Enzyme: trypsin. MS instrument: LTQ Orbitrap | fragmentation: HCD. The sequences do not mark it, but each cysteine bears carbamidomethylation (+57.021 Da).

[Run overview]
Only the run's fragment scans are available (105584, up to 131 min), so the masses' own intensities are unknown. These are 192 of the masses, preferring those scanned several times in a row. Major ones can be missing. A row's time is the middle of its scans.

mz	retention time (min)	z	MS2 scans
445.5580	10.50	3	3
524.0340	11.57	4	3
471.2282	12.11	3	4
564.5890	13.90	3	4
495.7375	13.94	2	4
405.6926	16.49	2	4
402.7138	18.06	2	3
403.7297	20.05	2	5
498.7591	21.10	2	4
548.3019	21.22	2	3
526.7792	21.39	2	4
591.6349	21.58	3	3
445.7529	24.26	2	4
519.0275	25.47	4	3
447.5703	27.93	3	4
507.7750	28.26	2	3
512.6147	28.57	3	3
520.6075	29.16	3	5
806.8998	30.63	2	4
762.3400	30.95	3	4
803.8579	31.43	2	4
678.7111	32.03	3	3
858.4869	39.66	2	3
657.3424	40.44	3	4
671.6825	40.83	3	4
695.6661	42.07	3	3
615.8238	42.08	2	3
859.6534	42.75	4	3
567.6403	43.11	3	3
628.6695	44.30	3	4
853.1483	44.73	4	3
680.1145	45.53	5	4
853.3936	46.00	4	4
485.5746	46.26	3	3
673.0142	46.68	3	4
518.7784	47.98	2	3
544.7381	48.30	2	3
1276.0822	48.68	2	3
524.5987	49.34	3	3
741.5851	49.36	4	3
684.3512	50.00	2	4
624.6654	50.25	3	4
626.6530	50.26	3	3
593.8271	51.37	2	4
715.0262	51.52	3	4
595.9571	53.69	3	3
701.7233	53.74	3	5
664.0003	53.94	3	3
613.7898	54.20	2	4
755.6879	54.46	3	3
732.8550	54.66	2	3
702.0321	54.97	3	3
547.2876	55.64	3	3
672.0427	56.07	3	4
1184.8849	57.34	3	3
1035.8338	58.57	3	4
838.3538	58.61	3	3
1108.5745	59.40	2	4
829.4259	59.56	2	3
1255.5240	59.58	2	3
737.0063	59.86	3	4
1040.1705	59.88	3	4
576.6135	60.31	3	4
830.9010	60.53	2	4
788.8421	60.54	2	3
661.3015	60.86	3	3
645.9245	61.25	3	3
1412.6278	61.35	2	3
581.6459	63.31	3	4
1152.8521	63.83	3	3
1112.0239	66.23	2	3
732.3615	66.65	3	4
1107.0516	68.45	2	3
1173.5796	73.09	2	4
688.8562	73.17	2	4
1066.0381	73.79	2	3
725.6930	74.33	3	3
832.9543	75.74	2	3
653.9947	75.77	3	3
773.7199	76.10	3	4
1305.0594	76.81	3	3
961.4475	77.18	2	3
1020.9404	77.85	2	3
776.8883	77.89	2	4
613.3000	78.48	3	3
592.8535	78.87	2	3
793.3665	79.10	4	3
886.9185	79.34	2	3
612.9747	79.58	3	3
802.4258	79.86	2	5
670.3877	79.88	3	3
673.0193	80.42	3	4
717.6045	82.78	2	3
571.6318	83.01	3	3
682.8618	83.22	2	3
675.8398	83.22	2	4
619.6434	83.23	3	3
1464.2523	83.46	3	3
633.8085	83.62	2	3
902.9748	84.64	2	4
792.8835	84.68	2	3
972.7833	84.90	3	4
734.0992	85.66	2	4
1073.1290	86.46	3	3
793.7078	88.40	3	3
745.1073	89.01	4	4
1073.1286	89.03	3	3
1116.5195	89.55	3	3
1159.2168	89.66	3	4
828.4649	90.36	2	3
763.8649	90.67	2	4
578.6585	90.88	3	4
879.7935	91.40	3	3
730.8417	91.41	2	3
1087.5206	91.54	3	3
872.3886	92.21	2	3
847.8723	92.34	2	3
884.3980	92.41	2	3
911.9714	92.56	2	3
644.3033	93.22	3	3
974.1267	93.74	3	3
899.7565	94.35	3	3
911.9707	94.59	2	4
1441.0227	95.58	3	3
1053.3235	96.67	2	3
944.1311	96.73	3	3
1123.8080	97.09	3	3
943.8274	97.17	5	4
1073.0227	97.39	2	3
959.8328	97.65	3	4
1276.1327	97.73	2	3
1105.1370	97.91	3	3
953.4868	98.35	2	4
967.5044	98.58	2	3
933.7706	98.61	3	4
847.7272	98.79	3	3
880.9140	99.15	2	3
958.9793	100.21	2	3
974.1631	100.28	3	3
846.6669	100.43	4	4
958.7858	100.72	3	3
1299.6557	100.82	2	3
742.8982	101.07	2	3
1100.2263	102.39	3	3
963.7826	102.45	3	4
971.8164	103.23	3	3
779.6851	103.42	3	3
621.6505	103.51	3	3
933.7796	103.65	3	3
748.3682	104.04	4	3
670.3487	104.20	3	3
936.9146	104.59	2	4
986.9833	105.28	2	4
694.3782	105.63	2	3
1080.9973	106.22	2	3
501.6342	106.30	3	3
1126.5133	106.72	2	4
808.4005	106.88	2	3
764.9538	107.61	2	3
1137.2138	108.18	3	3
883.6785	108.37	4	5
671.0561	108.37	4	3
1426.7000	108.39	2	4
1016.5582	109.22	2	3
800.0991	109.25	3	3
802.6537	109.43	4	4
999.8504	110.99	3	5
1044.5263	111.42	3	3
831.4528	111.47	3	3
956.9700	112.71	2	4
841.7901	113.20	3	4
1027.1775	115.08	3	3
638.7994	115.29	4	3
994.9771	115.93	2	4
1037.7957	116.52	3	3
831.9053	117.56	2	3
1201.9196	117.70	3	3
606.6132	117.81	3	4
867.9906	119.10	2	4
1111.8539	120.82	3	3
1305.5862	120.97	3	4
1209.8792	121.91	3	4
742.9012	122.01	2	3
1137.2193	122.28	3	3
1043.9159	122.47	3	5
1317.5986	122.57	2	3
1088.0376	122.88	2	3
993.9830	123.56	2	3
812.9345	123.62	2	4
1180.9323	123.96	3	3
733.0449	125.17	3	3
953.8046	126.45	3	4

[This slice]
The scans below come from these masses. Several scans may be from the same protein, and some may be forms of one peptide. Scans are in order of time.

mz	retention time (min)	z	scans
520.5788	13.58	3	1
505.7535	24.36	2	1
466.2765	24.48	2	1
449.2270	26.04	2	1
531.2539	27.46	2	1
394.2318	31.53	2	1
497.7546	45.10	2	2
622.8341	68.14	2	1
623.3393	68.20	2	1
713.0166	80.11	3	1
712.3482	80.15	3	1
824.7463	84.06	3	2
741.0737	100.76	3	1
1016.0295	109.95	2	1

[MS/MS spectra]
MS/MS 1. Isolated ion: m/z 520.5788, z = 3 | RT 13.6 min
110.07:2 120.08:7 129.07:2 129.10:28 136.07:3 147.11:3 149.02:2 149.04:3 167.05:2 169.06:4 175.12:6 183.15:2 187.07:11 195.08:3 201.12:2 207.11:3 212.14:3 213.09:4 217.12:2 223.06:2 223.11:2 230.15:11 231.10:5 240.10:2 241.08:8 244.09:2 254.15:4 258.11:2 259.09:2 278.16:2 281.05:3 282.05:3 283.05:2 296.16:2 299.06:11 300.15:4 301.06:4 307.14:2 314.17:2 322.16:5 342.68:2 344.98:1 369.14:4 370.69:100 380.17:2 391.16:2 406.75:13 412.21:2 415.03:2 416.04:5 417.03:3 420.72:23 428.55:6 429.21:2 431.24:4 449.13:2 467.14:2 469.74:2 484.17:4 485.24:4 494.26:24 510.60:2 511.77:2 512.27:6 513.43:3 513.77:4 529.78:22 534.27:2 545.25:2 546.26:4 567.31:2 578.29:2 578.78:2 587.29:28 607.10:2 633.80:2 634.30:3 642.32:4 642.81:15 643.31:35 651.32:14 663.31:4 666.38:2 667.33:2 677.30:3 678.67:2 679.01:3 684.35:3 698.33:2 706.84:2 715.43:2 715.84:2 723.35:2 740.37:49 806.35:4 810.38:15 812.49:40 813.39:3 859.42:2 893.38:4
What it could be:
1. EEQDAFGVESHRR, 99%
Fragment matches:
| m/z | ion |
|---|---|
| 110.07 | immonium H |
| 120.08 | immonium F |
| 175.12 | y1 |
| 231.10 | a2 |
| 241.08 | b2-H2O |
| 259.09 | b2 |
| 278.16 | y4++ |
| 342.68 | y5++ |
| 369.14 | b3-H2O |
| 391.16 | internal-DAFG |
| 412.21 | y7-NH3++ |
| 420.72 | y7++ |
| 484.17 | b4-H2O |
| 494.26 | y8++ |
| 529.78 | y9++ |
| 578.29 | y10-H2O++ |
| 578.78 | y10-NH3++ |
| 587.29 | y10++ |
| 642.32 | y11-H2O++ |
| 642.81 | y11-NH3++ |
| 651.32 | y11++ |
| 667.33 | y5-NH3 |
| 684.35 | y5 |
| 706.84 | y12-H2O++ |
| 715.84 | y12++ |
Another precursor seems to contribute: EGIPPDQQR [z=2] - b2 187.07, b3 300.15, y3 431.24, y4 546.26, y5 643.31, y6 740.37

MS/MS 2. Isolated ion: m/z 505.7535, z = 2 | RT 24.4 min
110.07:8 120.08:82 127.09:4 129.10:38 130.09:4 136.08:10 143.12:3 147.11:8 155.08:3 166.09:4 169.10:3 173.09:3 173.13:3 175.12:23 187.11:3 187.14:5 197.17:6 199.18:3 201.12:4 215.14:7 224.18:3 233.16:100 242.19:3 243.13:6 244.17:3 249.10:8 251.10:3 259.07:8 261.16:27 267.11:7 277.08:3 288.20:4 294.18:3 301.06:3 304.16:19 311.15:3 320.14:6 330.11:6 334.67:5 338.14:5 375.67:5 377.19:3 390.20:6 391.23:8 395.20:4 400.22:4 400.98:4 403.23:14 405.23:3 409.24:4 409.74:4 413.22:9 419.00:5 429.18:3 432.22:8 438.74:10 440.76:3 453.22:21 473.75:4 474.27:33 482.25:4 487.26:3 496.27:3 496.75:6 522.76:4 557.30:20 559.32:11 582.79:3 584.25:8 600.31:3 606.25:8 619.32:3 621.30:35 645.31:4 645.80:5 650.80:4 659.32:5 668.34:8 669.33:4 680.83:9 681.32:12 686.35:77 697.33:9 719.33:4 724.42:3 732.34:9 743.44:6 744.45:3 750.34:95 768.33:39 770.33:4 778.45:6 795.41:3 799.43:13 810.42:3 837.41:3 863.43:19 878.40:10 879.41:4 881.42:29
What it could be:
1. FLEM[Oxidation]AVER, 99%
Fragment matches:
| m/z | ion |
|---|---|
| 120.08 | immonium F |
| 175.12 | y1 |
| 215.14 | internal-LE-CO |
| 233.16 | a2 |
| 243.13 | internal-LE |
| 259.07 | internal-EM[Oxidation]-H2O |
| 261.16 | b2 |
| 277.08 | internal-EM[Oxidation] |
| 304.16 | y2 |
| 311.15 | y5++ |
| 375.67 | y6++ |
| 390.20 | b3 |
| 400.22 | y7-CH4SO++ |
| 403.23 | y3 |
| 432.22 | y7++ |
| 473.75 | prec-CH4SO++ |
| 474.27 | y4 |
| 496.75 | prec-H2O++ |
| 557.30 | y5-CH4SO |
| 621.30 | y5 |
| 686.35 | y6-CH4SO |
| 732.34 | y6-H2O |
| 750.34 | y6 |
| 799.43 | y7-CH4SO |
| 863.43 | y7 |

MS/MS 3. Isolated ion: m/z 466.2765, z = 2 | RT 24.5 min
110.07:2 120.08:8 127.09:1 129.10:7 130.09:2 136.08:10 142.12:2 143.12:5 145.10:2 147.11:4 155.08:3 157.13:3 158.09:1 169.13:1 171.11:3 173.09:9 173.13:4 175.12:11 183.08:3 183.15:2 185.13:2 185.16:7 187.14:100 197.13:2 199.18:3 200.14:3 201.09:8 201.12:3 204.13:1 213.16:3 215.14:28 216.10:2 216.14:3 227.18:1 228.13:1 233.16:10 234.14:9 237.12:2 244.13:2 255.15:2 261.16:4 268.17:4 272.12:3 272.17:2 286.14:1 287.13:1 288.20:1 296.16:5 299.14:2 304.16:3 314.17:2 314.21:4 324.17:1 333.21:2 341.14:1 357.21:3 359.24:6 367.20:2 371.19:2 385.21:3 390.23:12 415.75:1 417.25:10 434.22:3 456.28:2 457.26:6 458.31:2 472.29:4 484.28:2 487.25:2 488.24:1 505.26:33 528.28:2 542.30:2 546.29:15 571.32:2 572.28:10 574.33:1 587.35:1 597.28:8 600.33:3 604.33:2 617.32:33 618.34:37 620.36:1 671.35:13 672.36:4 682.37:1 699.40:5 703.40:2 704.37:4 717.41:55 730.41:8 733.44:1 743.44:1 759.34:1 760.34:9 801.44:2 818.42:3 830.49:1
What it could be:
1. TLVLN[Deamidated]GVSK, 99%
Fragment matches:
| m/z | ion |
|---|---|
| 129.10 | y1-H2O |
| 130.09 | y1-NH3 |
| 147.11 | y1 |
| 185.16 | internal-LV-CO |
| 187.14 | a2 |
| 197.13 | b2-H2O |
| 213.16 | internal-LV |
| 215.14 | b2 |
| 234.14 | y2 |
| 244.13 | y5-H2O++ |
| 272.12 | internal-N[Deamidated]GV |
| 286.14 | internal-LN[Deamidated]G |
| 314.21 | b3 |
| 333.21 | y3 |
| 385.21 | internal-VLN[Deamidated]G |
| 390.23 | y4 |
| 415.75 | y8++ |
| 487.25 | y5-H2O |
| 488.24 | y5-NH3 |
| 505.26 | y5 |
| 600.33 | y6-H2O |
| 618.34 | y6 |
| 699.40 | y7-H2O |
| 717.41 | y7 |

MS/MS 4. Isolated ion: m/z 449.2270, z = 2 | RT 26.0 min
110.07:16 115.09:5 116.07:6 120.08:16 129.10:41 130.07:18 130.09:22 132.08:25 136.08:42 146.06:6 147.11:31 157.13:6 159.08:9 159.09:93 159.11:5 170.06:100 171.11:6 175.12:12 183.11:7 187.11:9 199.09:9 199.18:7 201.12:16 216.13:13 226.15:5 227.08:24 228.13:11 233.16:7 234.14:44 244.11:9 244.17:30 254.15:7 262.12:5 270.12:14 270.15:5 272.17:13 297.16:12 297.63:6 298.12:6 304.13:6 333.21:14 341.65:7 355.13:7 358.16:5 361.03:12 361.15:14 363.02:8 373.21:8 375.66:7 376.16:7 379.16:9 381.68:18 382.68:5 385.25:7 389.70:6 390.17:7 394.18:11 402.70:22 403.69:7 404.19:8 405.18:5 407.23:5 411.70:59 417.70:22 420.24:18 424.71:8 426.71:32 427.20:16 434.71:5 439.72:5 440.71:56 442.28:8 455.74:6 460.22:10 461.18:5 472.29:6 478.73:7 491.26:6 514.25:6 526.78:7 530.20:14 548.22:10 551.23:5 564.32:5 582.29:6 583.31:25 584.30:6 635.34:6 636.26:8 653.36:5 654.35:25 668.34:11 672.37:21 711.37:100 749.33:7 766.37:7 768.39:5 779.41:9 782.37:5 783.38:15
What it could be:
1. WGAYSVSK, 99%
Fragment matches:
| m/z | ion |
|---|---|
| 129.10 | y1-H2O |
| 130.09 | y1-NH3 |
| 136.08 | immonium Y |
| 147.11 | y1 |
| 159.09 | immonium W |
| 216.13 | y2-H2O |
| 234.14 | y2 |
| 244.11 | b2 |
| 333.21 | y3 |
| 379.16 | internal-GAYS |
| 420.24 | y4 |
| 440.71 | prec-NH3++ |
| 583.31 | y5 |
| 654.35 | y6 |
| 711.37 | y7 |

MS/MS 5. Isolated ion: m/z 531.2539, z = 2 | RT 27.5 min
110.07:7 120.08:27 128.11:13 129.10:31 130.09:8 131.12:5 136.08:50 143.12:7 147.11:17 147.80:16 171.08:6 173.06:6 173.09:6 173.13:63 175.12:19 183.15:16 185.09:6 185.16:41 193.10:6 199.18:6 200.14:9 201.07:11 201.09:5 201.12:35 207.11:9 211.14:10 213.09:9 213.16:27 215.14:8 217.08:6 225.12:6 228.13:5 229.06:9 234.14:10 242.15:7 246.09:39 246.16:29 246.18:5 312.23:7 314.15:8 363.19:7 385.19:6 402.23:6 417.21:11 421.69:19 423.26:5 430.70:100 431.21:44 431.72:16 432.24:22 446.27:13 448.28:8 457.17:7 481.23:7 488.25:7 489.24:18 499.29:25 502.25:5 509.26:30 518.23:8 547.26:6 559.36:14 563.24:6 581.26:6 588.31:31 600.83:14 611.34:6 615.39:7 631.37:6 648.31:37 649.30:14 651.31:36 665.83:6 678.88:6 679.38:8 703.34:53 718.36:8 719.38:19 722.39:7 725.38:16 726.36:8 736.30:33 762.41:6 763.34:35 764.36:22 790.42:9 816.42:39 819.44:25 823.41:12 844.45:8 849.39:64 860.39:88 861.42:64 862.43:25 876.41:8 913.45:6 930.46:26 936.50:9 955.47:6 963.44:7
What it could be:
1. MNLDVQDAR, 99%
Fragment matches:
| m/z | ion |
|---|---|
| 175.12 | y1 |
| 229.06 | b2-NH3 |
| 246.09 | b2 |
| 246.16 | y2 |
| 457.17 | b4-NH3 |
| 489.24 | y4 |
| 588.31 | y5 |
| 703.34 | y6 |
| 816.42 | y7 |
| 930.46 | y8 |
Another precursor seems to contribute: VTPDTDWAR [z=2] - b2 201.12, y3 432.24, y4 547.26, y5 648.31, y6 763.34, y7 860.39

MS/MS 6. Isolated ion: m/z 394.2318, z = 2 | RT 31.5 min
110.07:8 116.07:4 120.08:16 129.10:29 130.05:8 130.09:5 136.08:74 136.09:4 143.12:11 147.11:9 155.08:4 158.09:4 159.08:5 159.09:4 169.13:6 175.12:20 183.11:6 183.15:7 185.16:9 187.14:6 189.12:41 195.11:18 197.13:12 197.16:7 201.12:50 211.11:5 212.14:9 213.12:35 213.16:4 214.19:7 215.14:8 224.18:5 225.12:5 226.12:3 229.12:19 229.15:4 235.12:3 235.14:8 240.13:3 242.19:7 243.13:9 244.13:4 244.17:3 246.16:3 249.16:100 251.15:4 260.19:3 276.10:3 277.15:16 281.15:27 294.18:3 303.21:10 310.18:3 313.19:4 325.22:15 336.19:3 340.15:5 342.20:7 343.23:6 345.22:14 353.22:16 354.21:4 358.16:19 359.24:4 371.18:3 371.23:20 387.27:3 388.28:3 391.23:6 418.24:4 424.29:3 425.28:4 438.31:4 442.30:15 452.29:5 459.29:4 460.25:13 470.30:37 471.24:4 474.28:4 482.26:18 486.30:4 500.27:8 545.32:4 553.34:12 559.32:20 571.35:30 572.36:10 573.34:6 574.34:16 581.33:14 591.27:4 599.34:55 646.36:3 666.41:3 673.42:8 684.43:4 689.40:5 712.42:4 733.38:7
What it could be:
1. KIEVELG, 95%
Fragment matches:
| m/z | ion |
|---|---|
| 189.12 | y2 |
| 214.19 | a2 |
| 224.18 | b2-H2O |
| 242.19 | b2 |
| 343.23 | a3 |
| 353.22 | b3-H2O |
| 371.23 | b3 |
| 442.30 | a4 |
| 452.29 | b4-H2O |
| 470.30 | b4 |
| 571.35 | a5 |
| 581.33 | b5-H2O |
| 599.34 | b5 |
| 684.43 | a6 |
| 712.42 | b6 |

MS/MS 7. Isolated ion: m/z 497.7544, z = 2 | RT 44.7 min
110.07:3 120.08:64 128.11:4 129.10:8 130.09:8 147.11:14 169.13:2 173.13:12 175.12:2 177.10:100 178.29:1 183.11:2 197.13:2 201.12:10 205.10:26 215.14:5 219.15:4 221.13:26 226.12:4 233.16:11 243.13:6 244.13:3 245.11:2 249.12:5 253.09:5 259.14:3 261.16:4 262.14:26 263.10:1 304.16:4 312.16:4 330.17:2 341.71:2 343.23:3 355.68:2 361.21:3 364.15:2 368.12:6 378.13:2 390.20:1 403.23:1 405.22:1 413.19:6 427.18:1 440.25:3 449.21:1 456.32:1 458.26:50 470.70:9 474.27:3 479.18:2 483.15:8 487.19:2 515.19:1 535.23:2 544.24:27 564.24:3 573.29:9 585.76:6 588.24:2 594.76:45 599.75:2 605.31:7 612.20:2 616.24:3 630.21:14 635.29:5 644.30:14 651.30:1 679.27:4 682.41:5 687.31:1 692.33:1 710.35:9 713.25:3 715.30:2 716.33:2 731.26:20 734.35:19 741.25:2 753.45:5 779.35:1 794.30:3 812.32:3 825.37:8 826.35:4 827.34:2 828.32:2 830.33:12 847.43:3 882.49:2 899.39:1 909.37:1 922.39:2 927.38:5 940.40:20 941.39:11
Compared with scan 2, the neutral mass is about 16.00 Da lighter. Recurring here: that scan's b2, b3, y1, y2, y3 and y4. Moved by the same mass: scan 2's y5 to 605.31, y6 to 734.35, y7 to 847.43.
What it could be:
1. FLEMAVER, 99%
Fragment matches:
| m/z | ion |
|---|---|
| 120.08 | immonium F |
| 175.12 | y1 |
| 233.16 | a2 |
| 261.16 | b2 |
| 304.16 | y2 |
| 390.20 | b3 |
| 403.23 | y3 |
| 474.27 | y4 |
| 605.31 | y5 |
| 716.33 | y6-H2O |
| 734.35 | y6 |
| 847.43 | y7 |

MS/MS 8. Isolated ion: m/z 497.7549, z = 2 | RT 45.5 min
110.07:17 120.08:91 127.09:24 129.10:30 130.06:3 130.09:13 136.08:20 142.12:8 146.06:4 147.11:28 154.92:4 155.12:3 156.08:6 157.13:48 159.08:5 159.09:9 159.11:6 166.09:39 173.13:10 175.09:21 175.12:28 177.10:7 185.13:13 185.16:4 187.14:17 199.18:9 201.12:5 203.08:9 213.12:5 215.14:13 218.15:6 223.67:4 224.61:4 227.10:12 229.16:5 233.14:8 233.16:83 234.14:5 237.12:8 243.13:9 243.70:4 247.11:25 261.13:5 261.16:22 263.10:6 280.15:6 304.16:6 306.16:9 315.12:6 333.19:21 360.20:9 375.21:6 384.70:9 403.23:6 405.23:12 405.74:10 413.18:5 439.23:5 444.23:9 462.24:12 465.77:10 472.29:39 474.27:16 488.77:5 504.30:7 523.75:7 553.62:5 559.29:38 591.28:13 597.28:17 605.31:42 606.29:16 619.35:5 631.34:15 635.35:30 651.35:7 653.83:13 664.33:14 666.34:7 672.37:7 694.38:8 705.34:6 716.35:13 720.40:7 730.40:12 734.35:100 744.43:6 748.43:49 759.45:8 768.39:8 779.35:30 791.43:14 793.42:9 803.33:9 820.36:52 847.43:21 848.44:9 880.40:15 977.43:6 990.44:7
Same precursor as scan 7. The peaks in common include scan 7's b2, y1, y2, y3, y4, y5, y6 and y7.
What it could be:
1. FLEMAVER, 99%
Fragment matches:
| m/z | ion |
|---|---|
| 120.08 | immonium F |
| 175.12 | y1 |
| 233.16 | a2 |
| 261.16 | b2 |
| 304.16 | y2 |
| 403.23 | y3 |
| 474.27 | y4 |
| 605.31 | y5 |
| 716.35 | y6-H2O |
| 734.35 | y6 |
| 847.43 | y7 |

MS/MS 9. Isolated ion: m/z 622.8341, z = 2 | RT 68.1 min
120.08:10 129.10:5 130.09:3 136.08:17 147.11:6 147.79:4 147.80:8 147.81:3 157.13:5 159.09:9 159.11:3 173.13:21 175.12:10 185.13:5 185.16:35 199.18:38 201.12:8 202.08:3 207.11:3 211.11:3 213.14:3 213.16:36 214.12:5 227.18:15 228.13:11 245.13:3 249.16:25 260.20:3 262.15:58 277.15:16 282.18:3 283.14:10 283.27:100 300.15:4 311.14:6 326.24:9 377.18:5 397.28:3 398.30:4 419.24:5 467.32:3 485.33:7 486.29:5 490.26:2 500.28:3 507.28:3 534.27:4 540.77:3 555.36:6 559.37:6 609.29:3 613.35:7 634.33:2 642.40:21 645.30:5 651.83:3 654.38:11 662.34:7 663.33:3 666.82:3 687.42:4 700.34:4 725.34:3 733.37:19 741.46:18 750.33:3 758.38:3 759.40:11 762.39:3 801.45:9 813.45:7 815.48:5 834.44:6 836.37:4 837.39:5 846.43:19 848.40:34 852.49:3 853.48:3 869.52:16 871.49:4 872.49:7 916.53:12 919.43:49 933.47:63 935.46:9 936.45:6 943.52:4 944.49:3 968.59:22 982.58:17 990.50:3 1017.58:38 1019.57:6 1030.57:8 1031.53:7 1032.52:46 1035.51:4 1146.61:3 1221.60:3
What it could be:
1. VLLADAQDLMR, 99%
Fragment matches:
| m/z | ion |
|---|---|
| 175.12 | y1 |
| 185.16 | a2 |
| 213.16 | b2 |
| 326.24 | b3 |
| 397.28 | b4 |
| 419.24 | y3 |
| 534.27 | y4 |
| 645.30 | y5-NH3 |
| 662.34 | y5 |
| 733.37 | y6 |
| 848.40 | y7 |
| 919.43 | y8 |
| 1032.52 | y9 |
Another precursor seems to contribute: YIVQVSPLGIR [z=2] - b2 277.15, y5 555.36, y6 642.40, y7 741.46, y8 869.52, y9 968.59

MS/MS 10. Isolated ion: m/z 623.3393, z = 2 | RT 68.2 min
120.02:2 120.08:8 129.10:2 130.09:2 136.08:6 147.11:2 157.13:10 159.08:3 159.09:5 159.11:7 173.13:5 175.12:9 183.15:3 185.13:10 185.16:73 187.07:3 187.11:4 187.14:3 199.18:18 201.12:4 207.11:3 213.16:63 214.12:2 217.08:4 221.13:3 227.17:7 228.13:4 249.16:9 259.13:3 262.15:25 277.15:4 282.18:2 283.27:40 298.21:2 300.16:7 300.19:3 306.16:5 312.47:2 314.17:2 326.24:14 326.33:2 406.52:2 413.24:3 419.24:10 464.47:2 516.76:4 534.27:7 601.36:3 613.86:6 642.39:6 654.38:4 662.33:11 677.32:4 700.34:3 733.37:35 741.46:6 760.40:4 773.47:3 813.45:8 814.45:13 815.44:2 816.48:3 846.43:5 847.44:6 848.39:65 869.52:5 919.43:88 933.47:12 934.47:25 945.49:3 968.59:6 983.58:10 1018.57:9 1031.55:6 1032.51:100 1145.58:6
What it could be:
1. VLLADAQDLMR as its M+1 isotope, 99%
Fragment matches:
| m/z | ion |
|---|---|
| 157.13 | internal-LA-CO |
| 159.08 | internal-AD-CO |
| 175.12 | y1 |
| 185.13 | internal-LA |
| 185.16 | a2 |
| 187.07 | internal-AD |
| 199.18 | internal-LL-CO |
| 213.16 | b2 |
| 227.17 | internal-LL |
| 298.21 | internal-LLA |
| 300.16 | internal-LAD |
| 306.16 | y2 |
| 326.24 | b3 |
| 413.24 | internal-LLAD |
| 419.24 | y3 |
| 516.76 | y9++ |
| 534.27 | y4 |
| 662.33 | y5 |
| 733.37 | y6 |
| 848.39 | y7 |
| 919.43 | y8 |
| 1032.51 | y9 |

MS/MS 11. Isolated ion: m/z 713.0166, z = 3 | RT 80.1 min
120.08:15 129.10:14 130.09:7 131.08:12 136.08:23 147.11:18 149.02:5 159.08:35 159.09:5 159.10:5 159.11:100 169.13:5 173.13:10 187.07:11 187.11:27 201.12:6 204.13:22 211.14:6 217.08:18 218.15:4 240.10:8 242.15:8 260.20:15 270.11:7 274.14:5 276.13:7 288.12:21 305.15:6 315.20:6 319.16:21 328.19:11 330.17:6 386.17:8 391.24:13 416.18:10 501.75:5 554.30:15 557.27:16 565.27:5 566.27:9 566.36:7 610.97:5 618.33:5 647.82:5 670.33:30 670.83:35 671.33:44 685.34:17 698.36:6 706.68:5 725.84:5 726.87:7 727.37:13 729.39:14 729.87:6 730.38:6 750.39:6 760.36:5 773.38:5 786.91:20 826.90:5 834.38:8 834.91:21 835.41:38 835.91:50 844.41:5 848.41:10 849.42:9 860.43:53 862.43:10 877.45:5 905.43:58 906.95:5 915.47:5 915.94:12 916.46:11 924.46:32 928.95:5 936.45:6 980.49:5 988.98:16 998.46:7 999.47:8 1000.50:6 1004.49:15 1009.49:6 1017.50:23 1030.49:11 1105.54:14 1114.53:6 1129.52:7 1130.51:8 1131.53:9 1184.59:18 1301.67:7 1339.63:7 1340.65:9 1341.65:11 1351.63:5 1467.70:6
What it could be:
1. TGEQFDRPVTVGYMYMLK as its M+2 isotope, 99%
Fragment matches:
| m/z | ion |
|---|---|
| 120.08 | immonium F |
| 129.10 | y1-H2O |
| 130.09 | y1-NH3 |
| 131.08 | a2 |
| 136.08 | immonium Y |
| 147.11 | y1 |
| 159.08 | b2 |
| 173.13 | internal-VT-CO |
| 187.07 | internal-GE |
| 201.12 | internal-VT |
| 260.20 | y2 |
| 270.11 | b3-H2O |
| 276.13 | internal-QF |
| 288.12 | b3 |
| 391.24 | y3 |
| 416.18 | b4 |
| 554.30 | y4 |
| 557.27 | b10-H2O++ |
| 685.34 | y5 |
| 706.68 | prec-NH3+++ |
| 725.84 | b13++ |
| 729.39 | y12++ |
| 786.91 | y13++ |
| 834.38 | b7 |
| 848.41 | y6 |
| 860.43 | y14++ |
| 905.43 | y7 |
| 915.47 | y15-H2O++ |
| 915.94 | y15-NH3++ |
| 924.46 | y15++ |
| 988.98 | y16++ |
| 1004.49 | y8 |
| 1017.50 | y17++ |
| 1030.49 | b9 |
| 1105.54 | y9 |
| 1114.53 | b10-NH3 |
| 1131.53 | b10 |
| 1301.67 | y11 |

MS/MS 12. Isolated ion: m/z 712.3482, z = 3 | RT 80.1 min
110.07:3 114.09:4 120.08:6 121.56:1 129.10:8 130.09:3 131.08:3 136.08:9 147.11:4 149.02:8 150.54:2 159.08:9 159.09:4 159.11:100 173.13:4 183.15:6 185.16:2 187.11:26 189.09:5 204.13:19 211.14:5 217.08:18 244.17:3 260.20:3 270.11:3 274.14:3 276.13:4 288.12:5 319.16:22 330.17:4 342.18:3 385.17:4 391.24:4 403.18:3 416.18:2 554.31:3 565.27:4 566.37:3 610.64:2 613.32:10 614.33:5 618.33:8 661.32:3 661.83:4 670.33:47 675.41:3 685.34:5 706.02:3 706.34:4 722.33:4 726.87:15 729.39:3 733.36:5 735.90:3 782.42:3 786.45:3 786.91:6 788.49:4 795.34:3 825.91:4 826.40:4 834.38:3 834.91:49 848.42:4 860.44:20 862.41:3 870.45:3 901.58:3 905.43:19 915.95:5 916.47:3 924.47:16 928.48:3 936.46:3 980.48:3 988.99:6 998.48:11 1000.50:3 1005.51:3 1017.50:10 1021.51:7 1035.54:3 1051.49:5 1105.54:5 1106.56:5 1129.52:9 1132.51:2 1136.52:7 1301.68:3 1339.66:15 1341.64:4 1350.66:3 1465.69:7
What it could be:
1. TGEQFDRPVTVGYMYMLK, 99%
Fragment matches:
| m/z | ion |
|---|---|
| 120.08 | immonium F |
| 129.10 | y1-H2O |
| 130.09 | y1-NH3 |
| 131.08 | a2 |
| 136.08 | immonium Y |
| 147.11 | y1 |
| 159.08 | b2 |
| 260.20 | y2 |
| 270.11 | b3-H2O |
| 288.12 | b3 |
| 391.24 | y3 |
| 416.18 | b4 |
| 554.31 | y4 |
| 685.34 | y5 |
| 706.34 | prec-H2O+++ |
| 729.39 | y12++ |
| 786.91 | y13++ |
| 834.38 | b7 |
| 848.42 | y6 |
| 860.44 | y14++ |
| 905.43 | y7 |
| 915.95 | y15-NH3++ |
| 924.47 | y15++ |
| 980.48 | y16-NH3++ |
| 988.99 | y16++ |
| 1017.50 | y17++ |
| 1105.54 | y9 |
| 1301.68 | y11 |

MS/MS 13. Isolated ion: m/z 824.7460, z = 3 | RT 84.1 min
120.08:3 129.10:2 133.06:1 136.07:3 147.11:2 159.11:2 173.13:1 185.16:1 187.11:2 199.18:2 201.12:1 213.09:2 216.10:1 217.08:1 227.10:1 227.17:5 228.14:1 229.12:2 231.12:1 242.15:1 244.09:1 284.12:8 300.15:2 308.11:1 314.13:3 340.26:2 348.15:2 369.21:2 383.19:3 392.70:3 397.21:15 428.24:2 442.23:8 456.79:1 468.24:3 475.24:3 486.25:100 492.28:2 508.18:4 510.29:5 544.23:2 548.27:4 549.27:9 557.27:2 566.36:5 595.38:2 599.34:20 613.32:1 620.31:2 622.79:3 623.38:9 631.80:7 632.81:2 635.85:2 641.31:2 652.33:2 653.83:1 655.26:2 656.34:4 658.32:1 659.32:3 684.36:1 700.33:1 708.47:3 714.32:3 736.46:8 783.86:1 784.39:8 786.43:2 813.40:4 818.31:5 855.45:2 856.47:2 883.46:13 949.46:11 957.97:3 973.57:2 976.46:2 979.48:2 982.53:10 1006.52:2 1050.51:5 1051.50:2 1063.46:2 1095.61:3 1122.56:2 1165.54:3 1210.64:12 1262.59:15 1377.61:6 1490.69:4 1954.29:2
What it could be:
1. DRDGLVQVVIDPDTPEAFATADK, 99%
Fragment matches:
| m/z | ion |
|---|---|
| 120.08 | immonium F |
| 129.10 | y1-H2O |
| 147.11 | y1 |
| 314.13 | internal-PDT |
| 348.15 | internal-EAF |
| 392.70 | b7++ |
| 442.23 | b8++ |
| 475.24 | y9++ |
| 557.27 | b5 |
| 622.79 | y12-H2O++ |
| 631.80 | y12++ |
| 652.33 | y6 |
| 656.34 | b6 |
| 784.39 | b7 |
| 883.46 | b8 |
| 949.46 | y9 |
| 982.53 | b9 |
| 1006.52 | y19-NH3++ |
| 1050.51 | y10 |
| 1095.61 | b10 |
| 1165.54 | y11 |
| 1210.64 | b11 |
| 1262.59 | y12 |
| 1377.61 | y13 |
| 1490.69 | y14 |

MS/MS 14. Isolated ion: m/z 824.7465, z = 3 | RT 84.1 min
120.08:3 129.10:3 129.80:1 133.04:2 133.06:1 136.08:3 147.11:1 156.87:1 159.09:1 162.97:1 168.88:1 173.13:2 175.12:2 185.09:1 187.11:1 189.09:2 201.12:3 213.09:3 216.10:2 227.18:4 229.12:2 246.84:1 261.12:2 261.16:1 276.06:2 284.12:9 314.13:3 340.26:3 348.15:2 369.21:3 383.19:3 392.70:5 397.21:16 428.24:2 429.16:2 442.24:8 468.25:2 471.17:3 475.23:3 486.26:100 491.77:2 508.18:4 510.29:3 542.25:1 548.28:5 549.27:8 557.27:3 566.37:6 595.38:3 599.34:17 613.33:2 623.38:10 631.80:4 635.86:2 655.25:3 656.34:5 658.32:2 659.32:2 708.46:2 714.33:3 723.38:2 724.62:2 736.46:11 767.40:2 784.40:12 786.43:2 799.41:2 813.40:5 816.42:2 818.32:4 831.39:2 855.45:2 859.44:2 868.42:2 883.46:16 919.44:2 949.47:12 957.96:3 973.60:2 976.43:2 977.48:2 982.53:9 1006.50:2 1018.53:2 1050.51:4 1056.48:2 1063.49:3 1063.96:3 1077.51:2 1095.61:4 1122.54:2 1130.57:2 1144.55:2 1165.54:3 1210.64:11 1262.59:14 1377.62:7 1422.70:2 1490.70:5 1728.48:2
Same precursor as scan 13 and at about the same time. Shared peaks include scan 13's y9, y9++, y10, y11, y12, y12++, y13 and y14.
What it could be:
1. DRDGLVQVVIDPDTPEAFATADK, 99%
Fragment matches:
| m/z | ion |
|---|---|
| 120.08 | immonium F |
| 129.10 | y1-H2O |
| 147.11 | y1 |
| 314.13 | internal-PDT |
| 392.70 | b7++ |
| 442.24 | b8++ |
| 475.23 | y9++ |
| 491.77 | b9++ |
| 557.27 | b5 |
| 631.80 | y12++ |
| 656.34 | b6 |
| 723.38 | y7 |
| 784.40 | b7 |
| 883.46 | b8 |
| 949.47 | y9 |
| 982.53 | b9 |
| 1050.51 | y10 |
| 1095.61 | b10 |
| 1165.54 | y11 |
| 1210.64 | b11 |
| 1262.59 | y12 |
| 1377.62 | y13 |
| 1422.70 | b13 |
| 1490.70 | y14 |

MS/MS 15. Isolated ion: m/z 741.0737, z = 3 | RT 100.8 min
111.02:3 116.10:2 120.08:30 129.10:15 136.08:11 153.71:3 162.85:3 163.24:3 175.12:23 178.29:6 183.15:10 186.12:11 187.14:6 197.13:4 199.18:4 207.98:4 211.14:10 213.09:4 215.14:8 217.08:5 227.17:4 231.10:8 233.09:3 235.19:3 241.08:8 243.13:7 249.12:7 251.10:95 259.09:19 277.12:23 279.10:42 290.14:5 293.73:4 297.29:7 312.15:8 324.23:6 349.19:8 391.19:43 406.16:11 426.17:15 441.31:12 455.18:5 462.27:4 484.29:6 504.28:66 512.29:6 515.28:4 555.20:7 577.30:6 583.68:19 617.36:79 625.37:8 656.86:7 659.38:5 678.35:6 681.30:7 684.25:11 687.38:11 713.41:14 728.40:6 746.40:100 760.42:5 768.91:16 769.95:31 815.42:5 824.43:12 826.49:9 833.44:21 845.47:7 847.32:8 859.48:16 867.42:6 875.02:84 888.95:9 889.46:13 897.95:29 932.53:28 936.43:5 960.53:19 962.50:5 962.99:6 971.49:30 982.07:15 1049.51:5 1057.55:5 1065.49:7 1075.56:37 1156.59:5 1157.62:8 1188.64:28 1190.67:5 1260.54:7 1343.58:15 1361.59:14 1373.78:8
What it could be:
1. EEVDPILLRPVDDLELTVR, 95%
Fragment matches:
| m/z | ion |
|---|---|
| 175.12 | y1 |
| 231.10 | a2 |
| 241.08 | b2-H2O |
| 259.09 | b2 |
| 312.15 | internal-VDP |
| 324.23 | internal-PIL |
| 455.18 | b4-H2O |
| 617.36 | y5 |
| 656.86 | y11++ |
| 713.41 | y12++ |
| 769.95 | y13++ |
| 826.49 | y14++ |
| 845.47 | y7 |
| 875.02 | y15++ |
| 932.53 | y16++ |
| 982.07 | y17++ |
Another precursor seems to contribute: DYFEEYGKIDTIEIITDR [z=3] - b2 279.10, y2 290.14, y3 391.19, b3 426.17, y4 504.28, b4 555.20, b5 684.25, y6 746.40, b6 847.32, y7 859.48, y8 960.53, y9 1075.56, y10 1188.64, b10 1260.54, b11 1361.59

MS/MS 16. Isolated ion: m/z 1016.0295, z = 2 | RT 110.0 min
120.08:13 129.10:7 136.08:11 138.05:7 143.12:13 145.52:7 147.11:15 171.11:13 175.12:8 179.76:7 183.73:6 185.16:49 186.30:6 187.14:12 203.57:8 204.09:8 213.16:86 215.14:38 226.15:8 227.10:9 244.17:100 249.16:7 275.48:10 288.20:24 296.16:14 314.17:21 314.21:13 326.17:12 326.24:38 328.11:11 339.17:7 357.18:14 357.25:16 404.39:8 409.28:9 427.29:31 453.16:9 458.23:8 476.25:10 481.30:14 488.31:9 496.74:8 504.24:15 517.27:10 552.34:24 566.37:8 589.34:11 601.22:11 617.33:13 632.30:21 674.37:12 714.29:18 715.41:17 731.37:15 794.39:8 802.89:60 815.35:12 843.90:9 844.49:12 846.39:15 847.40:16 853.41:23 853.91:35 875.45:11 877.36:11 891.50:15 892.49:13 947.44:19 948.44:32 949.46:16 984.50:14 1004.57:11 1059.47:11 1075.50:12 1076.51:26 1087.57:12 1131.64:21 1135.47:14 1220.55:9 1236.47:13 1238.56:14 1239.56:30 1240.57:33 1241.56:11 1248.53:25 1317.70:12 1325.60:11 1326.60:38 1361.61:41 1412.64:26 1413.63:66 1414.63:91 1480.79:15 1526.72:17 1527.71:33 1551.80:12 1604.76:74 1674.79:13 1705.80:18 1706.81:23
What it could be:
1. LVITPDDGSEIYEELIPK, 90%
Fragment matches:
| m/z | ion |
|---|---|
| 129.10 | y1-H2O |
| 136.08 | immonium Y |
| 147.11 | y1 |
| 185.16 | a2 |
| 213.16 | b2 |
| 226.15 | y2-H2O |
| 244.17 | y2 |
| 314.21 | internal-VIT |
| 326.24 | b3 |
| 328.11 | internal-PDD |
| 357.25 | y3 |
| 409.28 | b4-H2O |
| 427.29 | b4 |
| 802.89 | y14++ |
| 853.41 | y15++ |
| 853.91 | y15++ 13C |
| 1004.57 | y8 |
| 1604.76 | y14 |
| 1674.79 | b15 |
| 1705.80 | y15 |
| 1706.81 | y15 13C |

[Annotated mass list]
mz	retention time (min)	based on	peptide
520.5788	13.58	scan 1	EEQDAFGVESHRR
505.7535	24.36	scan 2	FLEM[Oxidation]AVER
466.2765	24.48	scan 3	TLVLN[Deamidated]GVSK
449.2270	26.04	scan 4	WGAYSVSK
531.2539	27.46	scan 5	MNLDVQDAR
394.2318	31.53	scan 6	KIEVELG
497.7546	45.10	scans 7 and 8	FLEMAVER
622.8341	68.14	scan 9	VLLADAQDLMR
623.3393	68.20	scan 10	VLLADAQDLMR as its M+1 isotope
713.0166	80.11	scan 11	TGEQFDRPVTVGYMYMLK as its M+2 isotope
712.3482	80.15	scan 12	TGEQFDRPVTVGYMYMLK
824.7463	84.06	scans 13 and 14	DRDGLVQVVIDPDTPEAFATADK
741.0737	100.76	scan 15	EEVDPILLRPVDDLELTVR
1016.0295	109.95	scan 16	LVITPDDGSEIYEELIPK